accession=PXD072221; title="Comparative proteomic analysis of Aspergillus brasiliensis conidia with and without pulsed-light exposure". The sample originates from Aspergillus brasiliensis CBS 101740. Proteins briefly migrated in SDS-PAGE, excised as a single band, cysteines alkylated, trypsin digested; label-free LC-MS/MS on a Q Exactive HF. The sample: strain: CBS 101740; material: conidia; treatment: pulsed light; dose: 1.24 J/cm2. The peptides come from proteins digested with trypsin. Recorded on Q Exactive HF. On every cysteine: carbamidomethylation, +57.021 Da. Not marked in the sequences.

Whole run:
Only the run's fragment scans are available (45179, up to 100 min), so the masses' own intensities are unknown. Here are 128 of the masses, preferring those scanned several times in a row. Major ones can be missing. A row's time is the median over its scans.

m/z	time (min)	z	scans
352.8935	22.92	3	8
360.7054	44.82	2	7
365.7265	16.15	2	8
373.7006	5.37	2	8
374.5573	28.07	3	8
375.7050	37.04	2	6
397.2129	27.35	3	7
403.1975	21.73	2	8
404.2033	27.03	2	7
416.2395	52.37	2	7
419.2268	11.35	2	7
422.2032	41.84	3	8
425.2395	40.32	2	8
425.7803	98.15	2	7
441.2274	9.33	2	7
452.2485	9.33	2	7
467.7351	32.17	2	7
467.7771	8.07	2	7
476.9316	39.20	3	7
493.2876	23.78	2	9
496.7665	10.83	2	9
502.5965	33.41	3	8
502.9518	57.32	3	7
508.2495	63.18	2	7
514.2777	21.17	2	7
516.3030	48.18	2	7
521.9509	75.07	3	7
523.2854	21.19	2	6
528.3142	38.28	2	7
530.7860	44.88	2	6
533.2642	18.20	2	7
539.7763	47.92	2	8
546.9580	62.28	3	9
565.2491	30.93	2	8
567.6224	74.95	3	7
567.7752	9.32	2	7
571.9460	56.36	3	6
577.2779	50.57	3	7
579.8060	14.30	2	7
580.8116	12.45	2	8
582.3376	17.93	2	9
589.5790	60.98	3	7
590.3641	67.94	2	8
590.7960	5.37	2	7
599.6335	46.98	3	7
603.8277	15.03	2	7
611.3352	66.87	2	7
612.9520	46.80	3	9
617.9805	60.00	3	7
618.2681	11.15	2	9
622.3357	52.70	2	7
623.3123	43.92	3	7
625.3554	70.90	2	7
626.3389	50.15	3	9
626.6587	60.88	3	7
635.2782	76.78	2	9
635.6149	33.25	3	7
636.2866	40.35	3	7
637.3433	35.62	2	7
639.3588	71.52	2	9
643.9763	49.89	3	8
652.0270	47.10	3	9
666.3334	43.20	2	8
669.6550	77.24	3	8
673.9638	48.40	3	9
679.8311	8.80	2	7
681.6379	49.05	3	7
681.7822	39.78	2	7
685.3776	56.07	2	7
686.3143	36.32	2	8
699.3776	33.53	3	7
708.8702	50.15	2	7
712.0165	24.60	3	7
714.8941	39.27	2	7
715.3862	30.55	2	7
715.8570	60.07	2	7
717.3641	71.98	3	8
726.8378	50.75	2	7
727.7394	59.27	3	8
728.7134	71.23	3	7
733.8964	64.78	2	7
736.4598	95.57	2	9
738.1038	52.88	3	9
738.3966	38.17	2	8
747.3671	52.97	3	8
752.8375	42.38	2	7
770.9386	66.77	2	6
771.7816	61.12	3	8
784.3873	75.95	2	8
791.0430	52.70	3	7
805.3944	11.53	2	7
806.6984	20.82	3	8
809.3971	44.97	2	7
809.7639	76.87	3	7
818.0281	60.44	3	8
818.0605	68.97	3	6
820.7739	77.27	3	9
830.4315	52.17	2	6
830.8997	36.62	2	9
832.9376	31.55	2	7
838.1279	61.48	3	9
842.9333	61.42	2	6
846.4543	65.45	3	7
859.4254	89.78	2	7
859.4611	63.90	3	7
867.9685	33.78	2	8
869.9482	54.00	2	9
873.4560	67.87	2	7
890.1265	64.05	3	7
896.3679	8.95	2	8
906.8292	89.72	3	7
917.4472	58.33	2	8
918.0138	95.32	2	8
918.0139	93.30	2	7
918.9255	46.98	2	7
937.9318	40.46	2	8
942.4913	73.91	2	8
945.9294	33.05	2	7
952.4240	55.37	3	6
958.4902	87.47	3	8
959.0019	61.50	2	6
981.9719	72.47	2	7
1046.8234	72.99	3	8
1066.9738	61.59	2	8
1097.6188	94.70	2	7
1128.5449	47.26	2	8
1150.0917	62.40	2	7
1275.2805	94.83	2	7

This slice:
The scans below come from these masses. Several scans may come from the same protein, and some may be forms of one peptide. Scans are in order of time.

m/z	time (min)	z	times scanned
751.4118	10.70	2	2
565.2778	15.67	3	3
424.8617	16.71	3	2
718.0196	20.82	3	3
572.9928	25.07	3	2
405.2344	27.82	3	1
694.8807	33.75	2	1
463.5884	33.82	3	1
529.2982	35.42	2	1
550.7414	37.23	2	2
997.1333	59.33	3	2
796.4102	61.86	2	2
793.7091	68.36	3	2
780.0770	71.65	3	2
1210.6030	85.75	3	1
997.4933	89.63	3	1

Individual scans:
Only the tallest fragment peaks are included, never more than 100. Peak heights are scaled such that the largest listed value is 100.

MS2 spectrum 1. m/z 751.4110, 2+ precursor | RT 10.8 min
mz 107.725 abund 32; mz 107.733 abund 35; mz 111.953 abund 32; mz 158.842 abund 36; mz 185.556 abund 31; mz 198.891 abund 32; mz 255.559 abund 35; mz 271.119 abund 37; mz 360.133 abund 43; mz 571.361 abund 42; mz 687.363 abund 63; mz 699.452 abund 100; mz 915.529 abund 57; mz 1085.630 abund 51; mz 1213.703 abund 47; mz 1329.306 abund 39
What it could be:
1) KCQAVTDKPSVIR	99%
Protein: Transketolase (ASPBRDRAFT_194499, A0A1L9UPI5)
Peak labels: 271.119 = b2-H2O+, 360.133 = int CQA, 571.361 = y5+, 687.363 = y12++, 699.452 = y6+, 915.529 = y8+, 1085.630 = y10+, 1213.703 = y11+

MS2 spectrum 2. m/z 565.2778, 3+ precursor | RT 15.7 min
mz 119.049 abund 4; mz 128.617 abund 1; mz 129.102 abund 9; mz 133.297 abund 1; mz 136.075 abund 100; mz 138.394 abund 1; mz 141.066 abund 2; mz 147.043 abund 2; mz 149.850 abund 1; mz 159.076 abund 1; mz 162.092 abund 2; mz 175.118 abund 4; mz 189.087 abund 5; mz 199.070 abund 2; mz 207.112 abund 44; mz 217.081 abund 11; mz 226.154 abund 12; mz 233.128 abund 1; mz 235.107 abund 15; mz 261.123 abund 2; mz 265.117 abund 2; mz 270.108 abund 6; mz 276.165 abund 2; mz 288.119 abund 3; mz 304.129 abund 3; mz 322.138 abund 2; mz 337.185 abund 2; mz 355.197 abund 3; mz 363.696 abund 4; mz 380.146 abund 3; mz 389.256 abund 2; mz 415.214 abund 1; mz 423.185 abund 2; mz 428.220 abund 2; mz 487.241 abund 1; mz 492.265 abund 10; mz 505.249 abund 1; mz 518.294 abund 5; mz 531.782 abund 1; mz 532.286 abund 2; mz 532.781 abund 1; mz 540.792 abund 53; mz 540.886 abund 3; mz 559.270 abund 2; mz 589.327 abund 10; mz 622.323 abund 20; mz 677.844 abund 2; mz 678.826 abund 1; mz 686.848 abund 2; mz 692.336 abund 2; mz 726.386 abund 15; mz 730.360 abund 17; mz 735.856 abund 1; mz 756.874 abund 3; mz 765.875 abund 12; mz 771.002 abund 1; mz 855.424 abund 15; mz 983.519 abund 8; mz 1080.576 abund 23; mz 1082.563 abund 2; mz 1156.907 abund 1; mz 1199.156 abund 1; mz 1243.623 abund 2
What it could be:
1) YASEYPKEHAELTR	99%
Protein: Transketolase (ASPBRDRAFT_194499, A0A1L9UPI5)
Peak labels: 136.075 = Imm-Y, 141.066 = int AS-H2O, 159.076 = int AS, 175.118 = y1+, 189.087 = int SE-CO, 199.070 = int SE-H2O, 207.112 = a2+, 217.081 = int SE, 226.154 = int PK, 233.128 = int YP-CO, 235.107 = b2+, 261.123 = int YP, 270.108 = int ASE-H2O, 276.165 = y2+, 288.119 = int ASE, 304.129 = b3-H2O+, 322.138 = b3+, 337.185 = int PKE-H2O, 355.197 = int PKE, 363.696 = y6++, 380.146 = int SEY, 415.214 = int AELT, 428.220 = y7++, 487.241 = y12+++, 492.265 = y8++, 518.294 = y4+, 531.782 = y9-H2O++, 540.792 = y9++, 559.270 = parent-H2O+++, 589.327 = y5+, 622.323 = y10++, 677.844 = y11-H2O++, 686.848 = y11++, 692.336 = int PKEHAE, 726.386 = y6+, 730.360 = y12++, 756.874 = y13-H2O++, 765.875 = y13++, 855.424 = y7+, 983.519 = y8+, 1080.576 = y9+, 1243.623 = y10+

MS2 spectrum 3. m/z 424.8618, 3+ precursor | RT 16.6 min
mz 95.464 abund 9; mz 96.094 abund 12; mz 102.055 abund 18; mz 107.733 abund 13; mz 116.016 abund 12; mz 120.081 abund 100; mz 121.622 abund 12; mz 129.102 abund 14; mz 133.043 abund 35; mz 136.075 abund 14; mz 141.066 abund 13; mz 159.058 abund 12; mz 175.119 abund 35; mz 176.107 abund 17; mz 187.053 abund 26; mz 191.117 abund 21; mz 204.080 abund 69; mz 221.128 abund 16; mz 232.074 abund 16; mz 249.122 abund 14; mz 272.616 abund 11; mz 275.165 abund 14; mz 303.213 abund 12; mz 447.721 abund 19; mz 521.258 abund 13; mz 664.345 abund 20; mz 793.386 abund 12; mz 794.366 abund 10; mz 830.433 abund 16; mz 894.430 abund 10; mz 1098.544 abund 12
What it could be:
1) CAFTEDVM[Oxidation]KR	99%
Protein: Transketolase (ASPBRDRAFT_194499, A0A1L9UPI5)
Peak labels: 102.055 = Imm-E, 120.081 = Imm-F, 133.043 = a1+, 175.119 = y1+, 204.080 = a2+, 221.128 = int FT-CO, 232.074 = b2+, 249.122 = int FT, 275.165 = y4++, 303.213 = y2+, 447.721 = y7++, 521.258 = y8++, 664.345 = y5+, 793.386 = y6+, 830.433 = y7-CH4SO+, 894.430 = y7+

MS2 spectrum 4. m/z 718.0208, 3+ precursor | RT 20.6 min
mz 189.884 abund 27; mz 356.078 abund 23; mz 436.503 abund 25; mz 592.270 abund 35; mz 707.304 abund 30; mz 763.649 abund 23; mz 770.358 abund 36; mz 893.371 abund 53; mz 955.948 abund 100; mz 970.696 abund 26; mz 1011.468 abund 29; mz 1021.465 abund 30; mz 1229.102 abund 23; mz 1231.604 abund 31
What it could be:
1) LQGTGGVHGNPLKADDCEGVK	90%
Protein: Transketolase (ASPBRDRAFT_194499, A0A1L9UPI5)
Peak labels: 592.270 = y5+, 707.304 = y6+, 770.358 = y14++, 893.371 = y8+, 955.948 = y19++, 1011.468 = y20-NH3++, 1021.465 = y9+, 1231.604 = y11+

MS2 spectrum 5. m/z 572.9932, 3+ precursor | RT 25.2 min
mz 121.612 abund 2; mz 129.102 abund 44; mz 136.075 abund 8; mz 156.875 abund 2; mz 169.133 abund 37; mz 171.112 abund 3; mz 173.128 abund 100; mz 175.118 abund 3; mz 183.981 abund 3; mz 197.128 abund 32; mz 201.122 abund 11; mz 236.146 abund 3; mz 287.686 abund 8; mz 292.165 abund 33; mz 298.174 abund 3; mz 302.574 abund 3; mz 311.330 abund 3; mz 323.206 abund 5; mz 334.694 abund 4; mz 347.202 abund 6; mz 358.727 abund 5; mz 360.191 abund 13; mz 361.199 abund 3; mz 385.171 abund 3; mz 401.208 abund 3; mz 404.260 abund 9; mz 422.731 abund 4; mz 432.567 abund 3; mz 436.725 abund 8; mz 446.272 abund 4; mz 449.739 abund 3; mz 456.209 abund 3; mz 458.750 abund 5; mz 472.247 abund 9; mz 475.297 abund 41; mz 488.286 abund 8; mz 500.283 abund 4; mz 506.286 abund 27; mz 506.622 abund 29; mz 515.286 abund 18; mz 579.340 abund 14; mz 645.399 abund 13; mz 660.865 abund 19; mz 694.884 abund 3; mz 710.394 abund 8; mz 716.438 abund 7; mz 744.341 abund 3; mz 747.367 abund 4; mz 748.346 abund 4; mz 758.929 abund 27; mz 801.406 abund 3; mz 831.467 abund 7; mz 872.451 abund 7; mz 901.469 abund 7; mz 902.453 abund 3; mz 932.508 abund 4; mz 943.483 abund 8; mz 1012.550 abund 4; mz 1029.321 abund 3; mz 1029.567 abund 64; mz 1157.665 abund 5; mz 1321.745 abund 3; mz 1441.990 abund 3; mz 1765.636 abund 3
What it could be:
1) SLPVYKPTDAAVATRK	99%
Protein: Transketolase (ASPBRDRAFT_194499, A0A1L9UPI5)
Peak labels: 129.102 = y1-H2O+, 136.075 = Imm-Y, 169.133 = int PV-CO, 171.112 = int AV, 173.128 = a2+, 197.128 = int PV, 201.122 = b2+, 287.686 = y5++, 292.165 = int YK, 298.174 = b3+, 323.206 = y6++, 358.727 = y7++, 360.191 = int PVY, 385.171 = int PTDA, 404.260 = y3+, 456.209 = int PTDAA, 475.297 = y4+, 488.286 = int PVYK, 506.286 = y10-H2O++, 515.286 = y10++, 579.340 = y11++, 645.399 = y6+, 660.865 = y12++, 710.394 = y13++, 716.438 = y7+, 758.929 = y14++, 831.467 = y8+, 932.508 = y9+, 1012.550 = y10-NH3+, 1029.567 = y10+, 1157.665 = y11+

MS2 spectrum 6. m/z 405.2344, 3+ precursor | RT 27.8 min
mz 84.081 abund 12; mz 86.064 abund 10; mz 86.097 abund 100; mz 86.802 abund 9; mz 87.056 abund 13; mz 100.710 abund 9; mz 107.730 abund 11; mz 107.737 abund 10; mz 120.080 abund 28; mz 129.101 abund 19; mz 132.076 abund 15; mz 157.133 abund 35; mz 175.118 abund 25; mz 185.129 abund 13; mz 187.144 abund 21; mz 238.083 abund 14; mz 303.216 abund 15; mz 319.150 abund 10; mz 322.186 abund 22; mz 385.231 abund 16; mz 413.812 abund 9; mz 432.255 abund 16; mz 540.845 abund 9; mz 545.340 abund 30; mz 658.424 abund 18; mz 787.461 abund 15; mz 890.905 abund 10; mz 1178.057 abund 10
What it could be:
1) NQAIEIIEKR	99%
Protein: Phospho-2-dehydro-3-deoxyheptonate aldolase (ASPBRDRAFT_137439, A0A1L9U532)
Peak labels: 84.081 = Imm-K-NH3, 86.097 = Imm-L/I, 87.056 = a1+, 157.133 = int AI-CO, 175.118 = y1+, 185.129 = int AI, 303.216 = y2+, 385.231 = y6-H2O++, 432.255 = y3+, 545.340 = y4+, 658.424 = y5+, 787.461 = y6+

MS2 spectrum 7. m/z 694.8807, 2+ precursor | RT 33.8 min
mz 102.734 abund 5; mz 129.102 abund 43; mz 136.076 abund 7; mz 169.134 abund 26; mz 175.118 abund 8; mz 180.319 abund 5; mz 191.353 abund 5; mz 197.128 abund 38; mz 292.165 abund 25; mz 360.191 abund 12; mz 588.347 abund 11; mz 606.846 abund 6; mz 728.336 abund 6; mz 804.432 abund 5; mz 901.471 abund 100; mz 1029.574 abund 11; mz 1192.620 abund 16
What it could be:
1) PVYKPTDAAVATR	99%
Protein: Transketolase (ASPBRDRAFT_194499, A0A1L9UPI5)
Peak labels: 136.076 = Imm-Y, 169.134 = a2+, 175.118 = y1+, 197.128 = b2+, 292.165 = int YK, 360.191 = b3+, 588.347 = y6+, 804.432 = y8+, 901.471 = y9+, 1029.574 = y10+, 1192.620 = y11+

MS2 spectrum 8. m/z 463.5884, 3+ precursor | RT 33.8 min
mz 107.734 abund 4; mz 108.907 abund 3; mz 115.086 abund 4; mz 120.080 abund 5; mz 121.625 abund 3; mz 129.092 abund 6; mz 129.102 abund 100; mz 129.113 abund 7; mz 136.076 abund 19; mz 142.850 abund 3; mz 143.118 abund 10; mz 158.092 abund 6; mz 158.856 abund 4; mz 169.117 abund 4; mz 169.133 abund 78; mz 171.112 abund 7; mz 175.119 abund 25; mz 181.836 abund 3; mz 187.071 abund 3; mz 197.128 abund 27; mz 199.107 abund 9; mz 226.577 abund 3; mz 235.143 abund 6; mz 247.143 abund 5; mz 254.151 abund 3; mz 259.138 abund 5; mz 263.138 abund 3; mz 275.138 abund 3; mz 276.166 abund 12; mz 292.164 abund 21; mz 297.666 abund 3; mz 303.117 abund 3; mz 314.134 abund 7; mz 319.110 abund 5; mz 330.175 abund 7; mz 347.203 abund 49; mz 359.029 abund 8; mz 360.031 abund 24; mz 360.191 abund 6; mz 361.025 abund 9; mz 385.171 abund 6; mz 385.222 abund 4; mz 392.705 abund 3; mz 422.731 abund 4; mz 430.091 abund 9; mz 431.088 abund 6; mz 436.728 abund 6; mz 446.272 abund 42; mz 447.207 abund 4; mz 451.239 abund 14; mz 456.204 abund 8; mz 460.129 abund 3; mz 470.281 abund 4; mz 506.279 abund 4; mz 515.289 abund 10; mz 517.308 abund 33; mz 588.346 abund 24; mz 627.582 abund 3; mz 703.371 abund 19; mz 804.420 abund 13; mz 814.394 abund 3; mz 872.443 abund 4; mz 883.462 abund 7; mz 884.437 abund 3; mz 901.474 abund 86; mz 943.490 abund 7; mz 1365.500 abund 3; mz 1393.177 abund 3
The same neutral mass as scan 7, at another charge and at about the same time. Shared peaks include scan 7's b2+, b3+, y1+, y6+, y8+ and y9+.
What it could be:
1) PVYKPTDAAVATR	99%
Protein: Transketolase (ASPBRDRAFT_194499, A0A1L9UPI5)
Peak labels: 129.113 = Imm-R, 136.076 = Imm-Y, 143.118 = int AV-CO, 158.092 = y1-NH3+, 169.133 = a2+, 171.112 = int AV, 175.119 = y1+, 187.071 = int DA, 197.128 = b2+, 199.107 = int PT, 235.143 = int VY-CO, 259.138 = y2-NH3+, 263.138 = int VY, 276.166 = y2+, 292.164 = int YK, 314.134 = int PTD, 330.175 = y3-NH3+, 347.203 = y3+, 360.191 = b3+, 385.171 = int PTDA, 436.728 = b8++, 446.272 = y4+, 451.239 = y9++, 456.204 = int PTDAA, 506.279 = y10-H2O++, 515.289 = y10++, 517.308 = y5+, 588.346 = y6+, 703.371 = y7+, 804.420 = y8+, 872.443 = b8+, 883.462 = y9-H2O+, 884.437 = y9-NH3+, 901.474 = y9+, 943.490 = b9+

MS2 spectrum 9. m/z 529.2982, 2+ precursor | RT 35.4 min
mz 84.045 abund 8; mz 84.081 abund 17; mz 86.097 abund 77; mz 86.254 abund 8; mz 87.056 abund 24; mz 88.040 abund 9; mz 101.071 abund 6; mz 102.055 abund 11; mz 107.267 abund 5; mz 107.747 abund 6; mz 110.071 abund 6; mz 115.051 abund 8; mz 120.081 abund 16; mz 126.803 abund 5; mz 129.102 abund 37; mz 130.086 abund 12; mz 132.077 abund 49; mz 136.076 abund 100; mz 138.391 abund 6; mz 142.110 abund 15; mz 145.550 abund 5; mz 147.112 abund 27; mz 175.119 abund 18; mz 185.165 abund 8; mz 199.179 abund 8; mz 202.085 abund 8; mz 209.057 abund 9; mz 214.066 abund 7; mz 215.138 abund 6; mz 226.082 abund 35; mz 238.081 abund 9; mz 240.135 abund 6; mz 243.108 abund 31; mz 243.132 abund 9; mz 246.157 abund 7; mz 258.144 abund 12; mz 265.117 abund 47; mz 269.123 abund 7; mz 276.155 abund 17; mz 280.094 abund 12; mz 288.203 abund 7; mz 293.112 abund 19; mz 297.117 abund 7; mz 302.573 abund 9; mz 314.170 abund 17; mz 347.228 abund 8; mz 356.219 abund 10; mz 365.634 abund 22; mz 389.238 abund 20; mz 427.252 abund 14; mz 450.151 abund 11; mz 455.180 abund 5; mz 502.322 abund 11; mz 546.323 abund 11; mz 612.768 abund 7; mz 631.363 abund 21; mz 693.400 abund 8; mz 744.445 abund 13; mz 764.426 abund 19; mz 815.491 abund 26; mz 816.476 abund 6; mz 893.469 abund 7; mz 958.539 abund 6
Against scan 6, the neutral mass is about 156.10 Da lighter. Shifted by that mass: that scan's y2+ to 147.112 (y1+ here), y3+ to 276.155 (y2+ here), y4+ to 389.238 (y3+ here), y5+ to 502.322 (y4+ here), y6+ to 631.363 (y5+ here).
What it could be:
1) NQAIEIIEK	99%
Protein: Phospho-2-dehydro-3-deoxyheptonate aldolase (ASPBRDRAFT_137439, A0A1L9U532)
Peak labels: 84.045 = Imm-E-H2O, 84.081 = Imm-K-NH3, 86.097 = Imm-L/I, 87.056 = a1+, 101.071 = Imm-Q, 102.055 = Imm-E, 129.102 = y1-H2O+, 130.086 = y1-NH3+, 147.112 = y1+, 226.082 = b2-NH3+, 243.108 = b2+, 258.144 = y2-H2O+, 276.155 = y2+, 297.117 = b3-NH3+, 314.170 = int AIE, 356.219 = int IEI, 389.238 = y3+, 427.252 = int AIEI, 502.322 = y4+, 631.363 = y5+, 744.445 = y6+, 764.426 = b7-H2O+, 815.491 = y7+, 893.469 = b8-H2O+

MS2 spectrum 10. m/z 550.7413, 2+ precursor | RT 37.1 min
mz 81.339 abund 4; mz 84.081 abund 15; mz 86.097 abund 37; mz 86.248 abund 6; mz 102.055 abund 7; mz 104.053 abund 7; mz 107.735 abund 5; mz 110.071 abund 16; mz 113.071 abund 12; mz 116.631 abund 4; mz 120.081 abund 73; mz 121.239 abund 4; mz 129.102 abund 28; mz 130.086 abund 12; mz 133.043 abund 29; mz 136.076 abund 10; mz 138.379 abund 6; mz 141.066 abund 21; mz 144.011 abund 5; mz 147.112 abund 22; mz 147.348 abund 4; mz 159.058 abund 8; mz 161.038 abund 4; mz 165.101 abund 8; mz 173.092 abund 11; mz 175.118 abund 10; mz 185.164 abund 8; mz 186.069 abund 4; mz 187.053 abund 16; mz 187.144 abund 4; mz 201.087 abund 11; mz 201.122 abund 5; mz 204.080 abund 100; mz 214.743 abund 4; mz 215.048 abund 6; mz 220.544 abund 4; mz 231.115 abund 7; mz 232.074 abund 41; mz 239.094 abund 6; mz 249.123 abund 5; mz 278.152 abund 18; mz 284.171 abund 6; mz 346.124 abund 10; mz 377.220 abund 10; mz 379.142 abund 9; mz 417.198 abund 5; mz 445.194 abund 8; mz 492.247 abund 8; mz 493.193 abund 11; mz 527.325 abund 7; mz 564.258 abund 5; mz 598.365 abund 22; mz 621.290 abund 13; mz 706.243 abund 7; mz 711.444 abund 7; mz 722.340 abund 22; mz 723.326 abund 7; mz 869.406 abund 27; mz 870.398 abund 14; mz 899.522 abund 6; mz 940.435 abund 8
Relative to scan 3, this peptide measures about 172.10 Da lighter. Shared peaks include that scan's b2+. Moved by the same mass: scan 3's y5+ to 492.247 (y4+ here), y6+ to 621.290 (y5+ here), y7+ to 722.340 (y6+ here).
What it could be:
1) CAFTEDVMK	99%
Protein: Transketolase (ASPBRDRAFT_194499, A0A1L9UPI5)
Peak labels: 84.081 = Imm-K-NH3, 102.055 = Imm-E, 104.053 = Imm-M, 120.081 = Imm-F, 129.102 = y1-H2O+, 130.086 = y1-NH3+, 133.043 = a1+, 147.112 = y1+, 204.080 = a2+, 231.115 = int VM, 232.074 = b2+, 249.123 = int FT, 278.152 = y2+, 346.124 = int TED, 377.220 = y3+, 379.142 = b3+, 445.194 = int TEDV, 492.247 = y4+, 493.193 = int FTED, 621.290 = y5+, 706.243 = b6-H2O+, 722.340 = y6+, 869.406 = y7+, 940.435 = y8+

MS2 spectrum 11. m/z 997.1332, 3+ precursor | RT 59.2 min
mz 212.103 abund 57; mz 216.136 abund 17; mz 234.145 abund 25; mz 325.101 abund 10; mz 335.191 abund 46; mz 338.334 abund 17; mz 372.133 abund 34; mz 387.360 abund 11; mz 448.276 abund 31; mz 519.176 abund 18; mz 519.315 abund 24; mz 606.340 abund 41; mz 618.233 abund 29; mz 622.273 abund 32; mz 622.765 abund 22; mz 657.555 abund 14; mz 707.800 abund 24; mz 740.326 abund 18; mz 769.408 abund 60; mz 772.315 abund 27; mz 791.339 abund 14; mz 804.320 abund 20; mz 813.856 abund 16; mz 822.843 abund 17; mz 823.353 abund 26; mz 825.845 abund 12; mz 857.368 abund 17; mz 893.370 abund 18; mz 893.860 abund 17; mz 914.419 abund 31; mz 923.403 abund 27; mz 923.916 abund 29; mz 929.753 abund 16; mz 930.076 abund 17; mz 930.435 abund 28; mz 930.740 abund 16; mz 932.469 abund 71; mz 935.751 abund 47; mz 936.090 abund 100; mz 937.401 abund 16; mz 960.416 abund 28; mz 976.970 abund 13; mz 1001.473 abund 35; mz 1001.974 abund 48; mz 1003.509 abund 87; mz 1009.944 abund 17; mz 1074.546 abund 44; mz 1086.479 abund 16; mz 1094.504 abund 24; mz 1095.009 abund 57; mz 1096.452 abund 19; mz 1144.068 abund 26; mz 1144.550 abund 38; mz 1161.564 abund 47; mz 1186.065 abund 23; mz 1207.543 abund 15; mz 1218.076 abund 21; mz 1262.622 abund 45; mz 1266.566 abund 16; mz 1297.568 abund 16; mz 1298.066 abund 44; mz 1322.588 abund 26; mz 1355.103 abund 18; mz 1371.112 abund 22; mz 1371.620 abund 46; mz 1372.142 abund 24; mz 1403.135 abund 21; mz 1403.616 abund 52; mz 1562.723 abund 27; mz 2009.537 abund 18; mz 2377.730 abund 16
What it could be:
1) ALPNCM[Oxidation]VWRPADGNETSAAYYSALTSK	99%
Protein: Transketolase (ASPBRDRAFT_194499, A0A1L9UPI5)
Peak labels: 216.136 = y2-H2O+, 234.145 = y2+, 335.191 = y3+, 372.133 = int PNC, 448.276 = y4+, 519.315 = y5+, 606.340 = y6+, 618.233 = int PNCM[Oxidation]V, 769.408 = y7+, 791.339 = b14-NH3++, 804.320 = int PNCM[Oxidation]VW, 914.419 = y18-H2O++, 932.469 = y8+, 935.751 = y25+++, 936.090 = y25+++ 13C, 1001.473 = y19++, 1001.974 = y19++ 13C, 1003.509 = y9+, 1074.546 = y10+, 1094.504 = y20++, 1095.009 = y20++ 13C, 1144.068 = y21++, 1144.550 = b9+, 1161.564 = y11+, 1262.622 = y12+, 1297.568 = y23++, 1298.066 = y23++ 13C, 1403.135 = y25++, 1562.723 = y15+

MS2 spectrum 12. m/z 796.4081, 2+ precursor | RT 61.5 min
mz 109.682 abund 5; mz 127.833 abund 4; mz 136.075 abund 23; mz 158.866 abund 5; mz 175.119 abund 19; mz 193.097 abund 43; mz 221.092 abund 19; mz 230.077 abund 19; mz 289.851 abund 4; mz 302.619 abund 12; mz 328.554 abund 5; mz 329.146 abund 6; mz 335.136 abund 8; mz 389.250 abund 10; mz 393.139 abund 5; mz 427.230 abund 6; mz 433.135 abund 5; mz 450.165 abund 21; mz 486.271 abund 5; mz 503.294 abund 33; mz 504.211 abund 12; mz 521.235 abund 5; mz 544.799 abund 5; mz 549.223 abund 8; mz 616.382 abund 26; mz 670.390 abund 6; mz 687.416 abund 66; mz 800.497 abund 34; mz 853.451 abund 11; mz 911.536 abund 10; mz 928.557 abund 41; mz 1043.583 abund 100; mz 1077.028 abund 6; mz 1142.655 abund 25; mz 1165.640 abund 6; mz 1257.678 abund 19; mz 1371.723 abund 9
What it could be:
1) GYNDVDQLAINTIR	99%
Protein: Transketolase (ASPBRDRAFT_194499, A0A1L9UPI5)
Peak labels: 136.075 = Imm-Y, 175.119 = y1+, 193.097 = a2+, 221.092 = b2+, 230.077 = int ND, 329.146 = int NDV, 335.136 = b3+, 389.250 = y3+, 393.139 = int YND, 433.135 = b4-NH3+, 450.165 = b4+, 486.271 = y4-NH3+, 503.294 = y4+, 521.235 = a5+, 549.223 = b5+, 616.382 = y5+, 670.390 = y6-NH3+, 687.416 = y6+, 800.497 = y7+, 911.536 = y8-NH3+, 928.557 = y8+, 1043.583 = y9+, 1142.655 = y10+, 1257.678 = y11+, 1371.723 = y12+

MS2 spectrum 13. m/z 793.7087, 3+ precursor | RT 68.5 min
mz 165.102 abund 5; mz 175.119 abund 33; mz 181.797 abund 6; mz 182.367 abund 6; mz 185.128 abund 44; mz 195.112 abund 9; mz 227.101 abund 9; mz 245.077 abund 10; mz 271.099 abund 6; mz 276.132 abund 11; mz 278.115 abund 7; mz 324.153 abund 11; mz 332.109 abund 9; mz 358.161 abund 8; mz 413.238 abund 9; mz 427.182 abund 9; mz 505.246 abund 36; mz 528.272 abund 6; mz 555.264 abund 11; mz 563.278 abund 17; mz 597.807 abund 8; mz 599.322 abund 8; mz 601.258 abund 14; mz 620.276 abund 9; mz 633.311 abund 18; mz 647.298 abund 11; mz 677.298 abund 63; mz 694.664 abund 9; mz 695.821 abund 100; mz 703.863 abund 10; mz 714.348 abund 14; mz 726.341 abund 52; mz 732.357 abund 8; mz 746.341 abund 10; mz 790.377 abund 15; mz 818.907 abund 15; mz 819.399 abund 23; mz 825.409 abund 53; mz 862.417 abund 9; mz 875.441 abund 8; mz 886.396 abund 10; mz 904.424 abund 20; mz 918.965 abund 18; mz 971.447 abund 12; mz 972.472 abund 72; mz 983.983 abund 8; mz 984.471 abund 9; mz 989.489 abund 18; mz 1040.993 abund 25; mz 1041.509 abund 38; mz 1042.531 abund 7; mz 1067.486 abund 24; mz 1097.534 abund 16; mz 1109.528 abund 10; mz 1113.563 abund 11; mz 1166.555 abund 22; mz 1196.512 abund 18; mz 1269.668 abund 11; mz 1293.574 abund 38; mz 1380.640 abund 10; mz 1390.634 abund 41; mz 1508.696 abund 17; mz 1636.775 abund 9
What it could be:
1) WKNAVDFQPPEYNIGDWSGR	99%
Protein: Transketolase (ASPBRDRAFT_194499, A0A1L9UPI5)
Peak labels: 175.119 = y1+, 195.112 = int PP, 227.101 = int PE, 276.132 = int FQ, 324.153 = int PPE, 505.246 = y4+, 599.322 = b5+, 601.258 = int PPEYN, 620.276 = y5+, 647.298 = y11++, 677.298 = y6+, 695.821 = y12++, 714.348 = b6+, 790.377 = y7+, 904.424 = y8+, 972.472 = b8-NH3+, 989.489 = b8+, 1067.486 = y9+, 1166.555 = b10-NH3+, 1196.512 = y10+, 1293.574 = y11+, 1390.634 = y12+
Probably mixed in: ALIDESIKQDVGHFVYSSVDR (3+, m/z 793.40): 185.128 = b2+, 413.238 = b4+, 563.278 = y5+, 726.341 = y6+, 825.409 = y7+, 1109.528 = y9+, 1269.668 = b12+, 1380.640 = y12+

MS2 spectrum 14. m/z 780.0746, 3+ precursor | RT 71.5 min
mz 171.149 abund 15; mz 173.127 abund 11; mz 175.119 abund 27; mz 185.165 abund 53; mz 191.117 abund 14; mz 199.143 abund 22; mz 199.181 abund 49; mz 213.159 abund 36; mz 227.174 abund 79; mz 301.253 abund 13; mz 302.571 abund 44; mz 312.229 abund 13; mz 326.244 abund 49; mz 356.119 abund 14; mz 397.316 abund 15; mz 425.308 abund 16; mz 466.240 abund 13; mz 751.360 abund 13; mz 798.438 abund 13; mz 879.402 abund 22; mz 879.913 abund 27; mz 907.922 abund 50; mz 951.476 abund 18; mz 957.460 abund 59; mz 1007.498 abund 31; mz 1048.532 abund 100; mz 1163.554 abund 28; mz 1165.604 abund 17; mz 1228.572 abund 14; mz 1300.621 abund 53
What it could be:
1) LLVVVGPCSIHDPATALEYAGR	90%
Protein: Phospho-2-dehydro-3-deoxyheptonate aldolase (ASPBRDRAFT_137439, A0A1L9U532)
Peak labels: 171.149 = int VV-CO, 175.119 = y1+, 185.165 = int LV-CO, 199.143 = int VV, 199.181 = a2+, 213.159 = int LV, 227.174 = b2+, 312.229 = int LVV, 326.244 = b3+, 397.316 = a4+, 425.308 = b4+, 466.240 = y4+, 879.402 = y16++, 907.922 = y17++, 951.476 = y9+, 957.460 = y18++, 1048.532 = y10+, 1163.554 = y11+, 1300.621 = y12+

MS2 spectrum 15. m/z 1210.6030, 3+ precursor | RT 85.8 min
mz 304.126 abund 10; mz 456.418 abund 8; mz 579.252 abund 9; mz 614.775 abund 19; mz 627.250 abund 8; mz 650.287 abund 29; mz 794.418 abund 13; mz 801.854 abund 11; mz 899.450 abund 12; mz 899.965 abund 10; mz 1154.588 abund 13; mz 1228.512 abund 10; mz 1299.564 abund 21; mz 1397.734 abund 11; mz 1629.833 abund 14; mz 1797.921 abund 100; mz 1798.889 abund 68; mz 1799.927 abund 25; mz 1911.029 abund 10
What it could be:
1) EHAM[Oxidation]AAVM[Oxidation]NGLAAYGTVIPAGGTFLNFVSYAAGAVR	90%
Protein: Transketolase (ASPBRDRAFT_194499, A0A1L9UPI5)
Peak labels: 579.252 = b11++, 614.775 = b12++, 627.250 = b6+, 650.287 = b13++, 794.418 = y8+, 801.854 = b16-H2O++, 899.450 = y18++, 1154.588 = y11+, 1299.564 = b13+, 1397.734 = y13-NH3+, 1629.833 = y16+, 1797.921 = y18+, 1911.029 = y19+

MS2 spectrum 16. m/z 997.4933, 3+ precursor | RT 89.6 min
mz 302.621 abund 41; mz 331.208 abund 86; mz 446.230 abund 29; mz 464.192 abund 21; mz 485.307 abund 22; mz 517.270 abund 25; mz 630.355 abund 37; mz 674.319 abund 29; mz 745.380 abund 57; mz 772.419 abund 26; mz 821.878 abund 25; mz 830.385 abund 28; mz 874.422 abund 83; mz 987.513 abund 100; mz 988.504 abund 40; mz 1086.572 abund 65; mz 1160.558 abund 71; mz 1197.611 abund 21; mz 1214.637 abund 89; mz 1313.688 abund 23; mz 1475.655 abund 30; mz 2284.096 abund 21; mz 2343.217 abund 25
What it could be:
1) KGVSITDACIDWETTVQVLEDLADGVR	99%
Protein: Phospho-2-dehydro-3-deoxyheptonate aldolase (ASPBRDRAFT_137439, A0A1L9U532)
Peak labels: 331.208 = y3+, 446.230 = y4+, 485.307 = b5+, 517.270 = y5+, 630.355 = y6+, 745.380 = y7+, 772.419 = b8+, 830.385 = b15-H2O++, 874.422 = y8+, 987.513 = y9+, 1086.572 = y10+, 1160.558 = b11+, 1197.611 = y11-NH3+, 1214.637 = y11+, 1313.688 = y12+, 1475.655 = b13+

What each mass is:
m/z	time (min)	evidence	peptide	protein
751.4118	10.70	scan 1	KCQAVTDKPSVIR	Transketolase (A0A1L9UPI5)
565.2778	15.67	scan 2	YASEYPKEHAELTR	Transketolase (A0A1L9UPI5)
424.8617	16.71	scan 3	CAFTEDVM[Oxidation]KR	Transketolase (A0A1L9UPI5)
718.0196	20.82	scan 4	LQGTGGVHGNPLKADDCEGVK	Transketolase (A0A1L9UPI5)
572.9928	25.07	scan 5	SLPVYKPTDAAVATRK	Transketolase (A0A1L9UPI5)
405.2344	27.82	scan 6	NQAIEIIEKR	Phospho-2-dehydro-3-deoxyheptonate aldolase (A0A1L9U532)
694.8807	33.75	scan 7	PVYKPTDAAVATR	Transketolase (A0A1L9UPI5)
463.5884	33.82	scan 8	PVYKPTDAAVATR	Transketolase (A0A1L9UPI5)
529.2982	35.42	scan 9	NQAIEIIEK	Phospho-2-dehydro-3-deoxyheptonate aldolase (A0A1L9U532)
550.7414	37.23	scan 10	CAFTEDVMK	Transketolase (A0A1L9UPI5)
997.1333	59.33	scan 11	ALPNCM[Oxidation]VWRPADGNETSAAYYSALTSK	Transketolase (A0A1L9UPI5)
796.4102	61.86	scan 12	GYNDVDQLAINTIR	Transketolase (A0A1L9UPI5)
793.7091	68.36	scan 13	WKNAVDFQPPEYNIGDWSGR	Transketolase (A0A1L9UPI5)
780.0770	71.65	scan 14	LLVVVGPCSIHDPATALEYAGR	Phospho-2-dehydro-3-deoxyheptonate aldolase (A0A1L9U532)
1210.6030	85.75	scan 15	EHAM[Oxidation]AAVM[Oxidation]NGLAAYGTVIPAGGTFLNFVSYAAGAVR	Transketolase (A0A1L9UPI5)
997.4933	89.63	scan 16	KGVSITDACIDWETTVQVLEDLADGVR	Phospho-2-dehydro-3-deoxyheptonate aldolase (A0A1L9U532)

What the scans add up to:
- Scans 1, 2, 3, 4, 5, 7, 8, 10, 11, 12, 13 and 15: 11 peptides of Transketolase (ASPBRDRAFT_194499, A0A1L9UPI5). These scans cover residues 2-15, 198-207, 234-246, 257-277, 319-332, 345-360, 391-410, 418-453 and 491-517 of its 684 residues.
- Scans 6, 9, 14 and 16: 4 peptides of Phospho-2-dehydro-3-deoxyheptonate aldolase (ASPBRDRAFT_137439, A0A1L9U532). These scans cover residues 46-55, 59-80 and 328-354 of its 371 residues.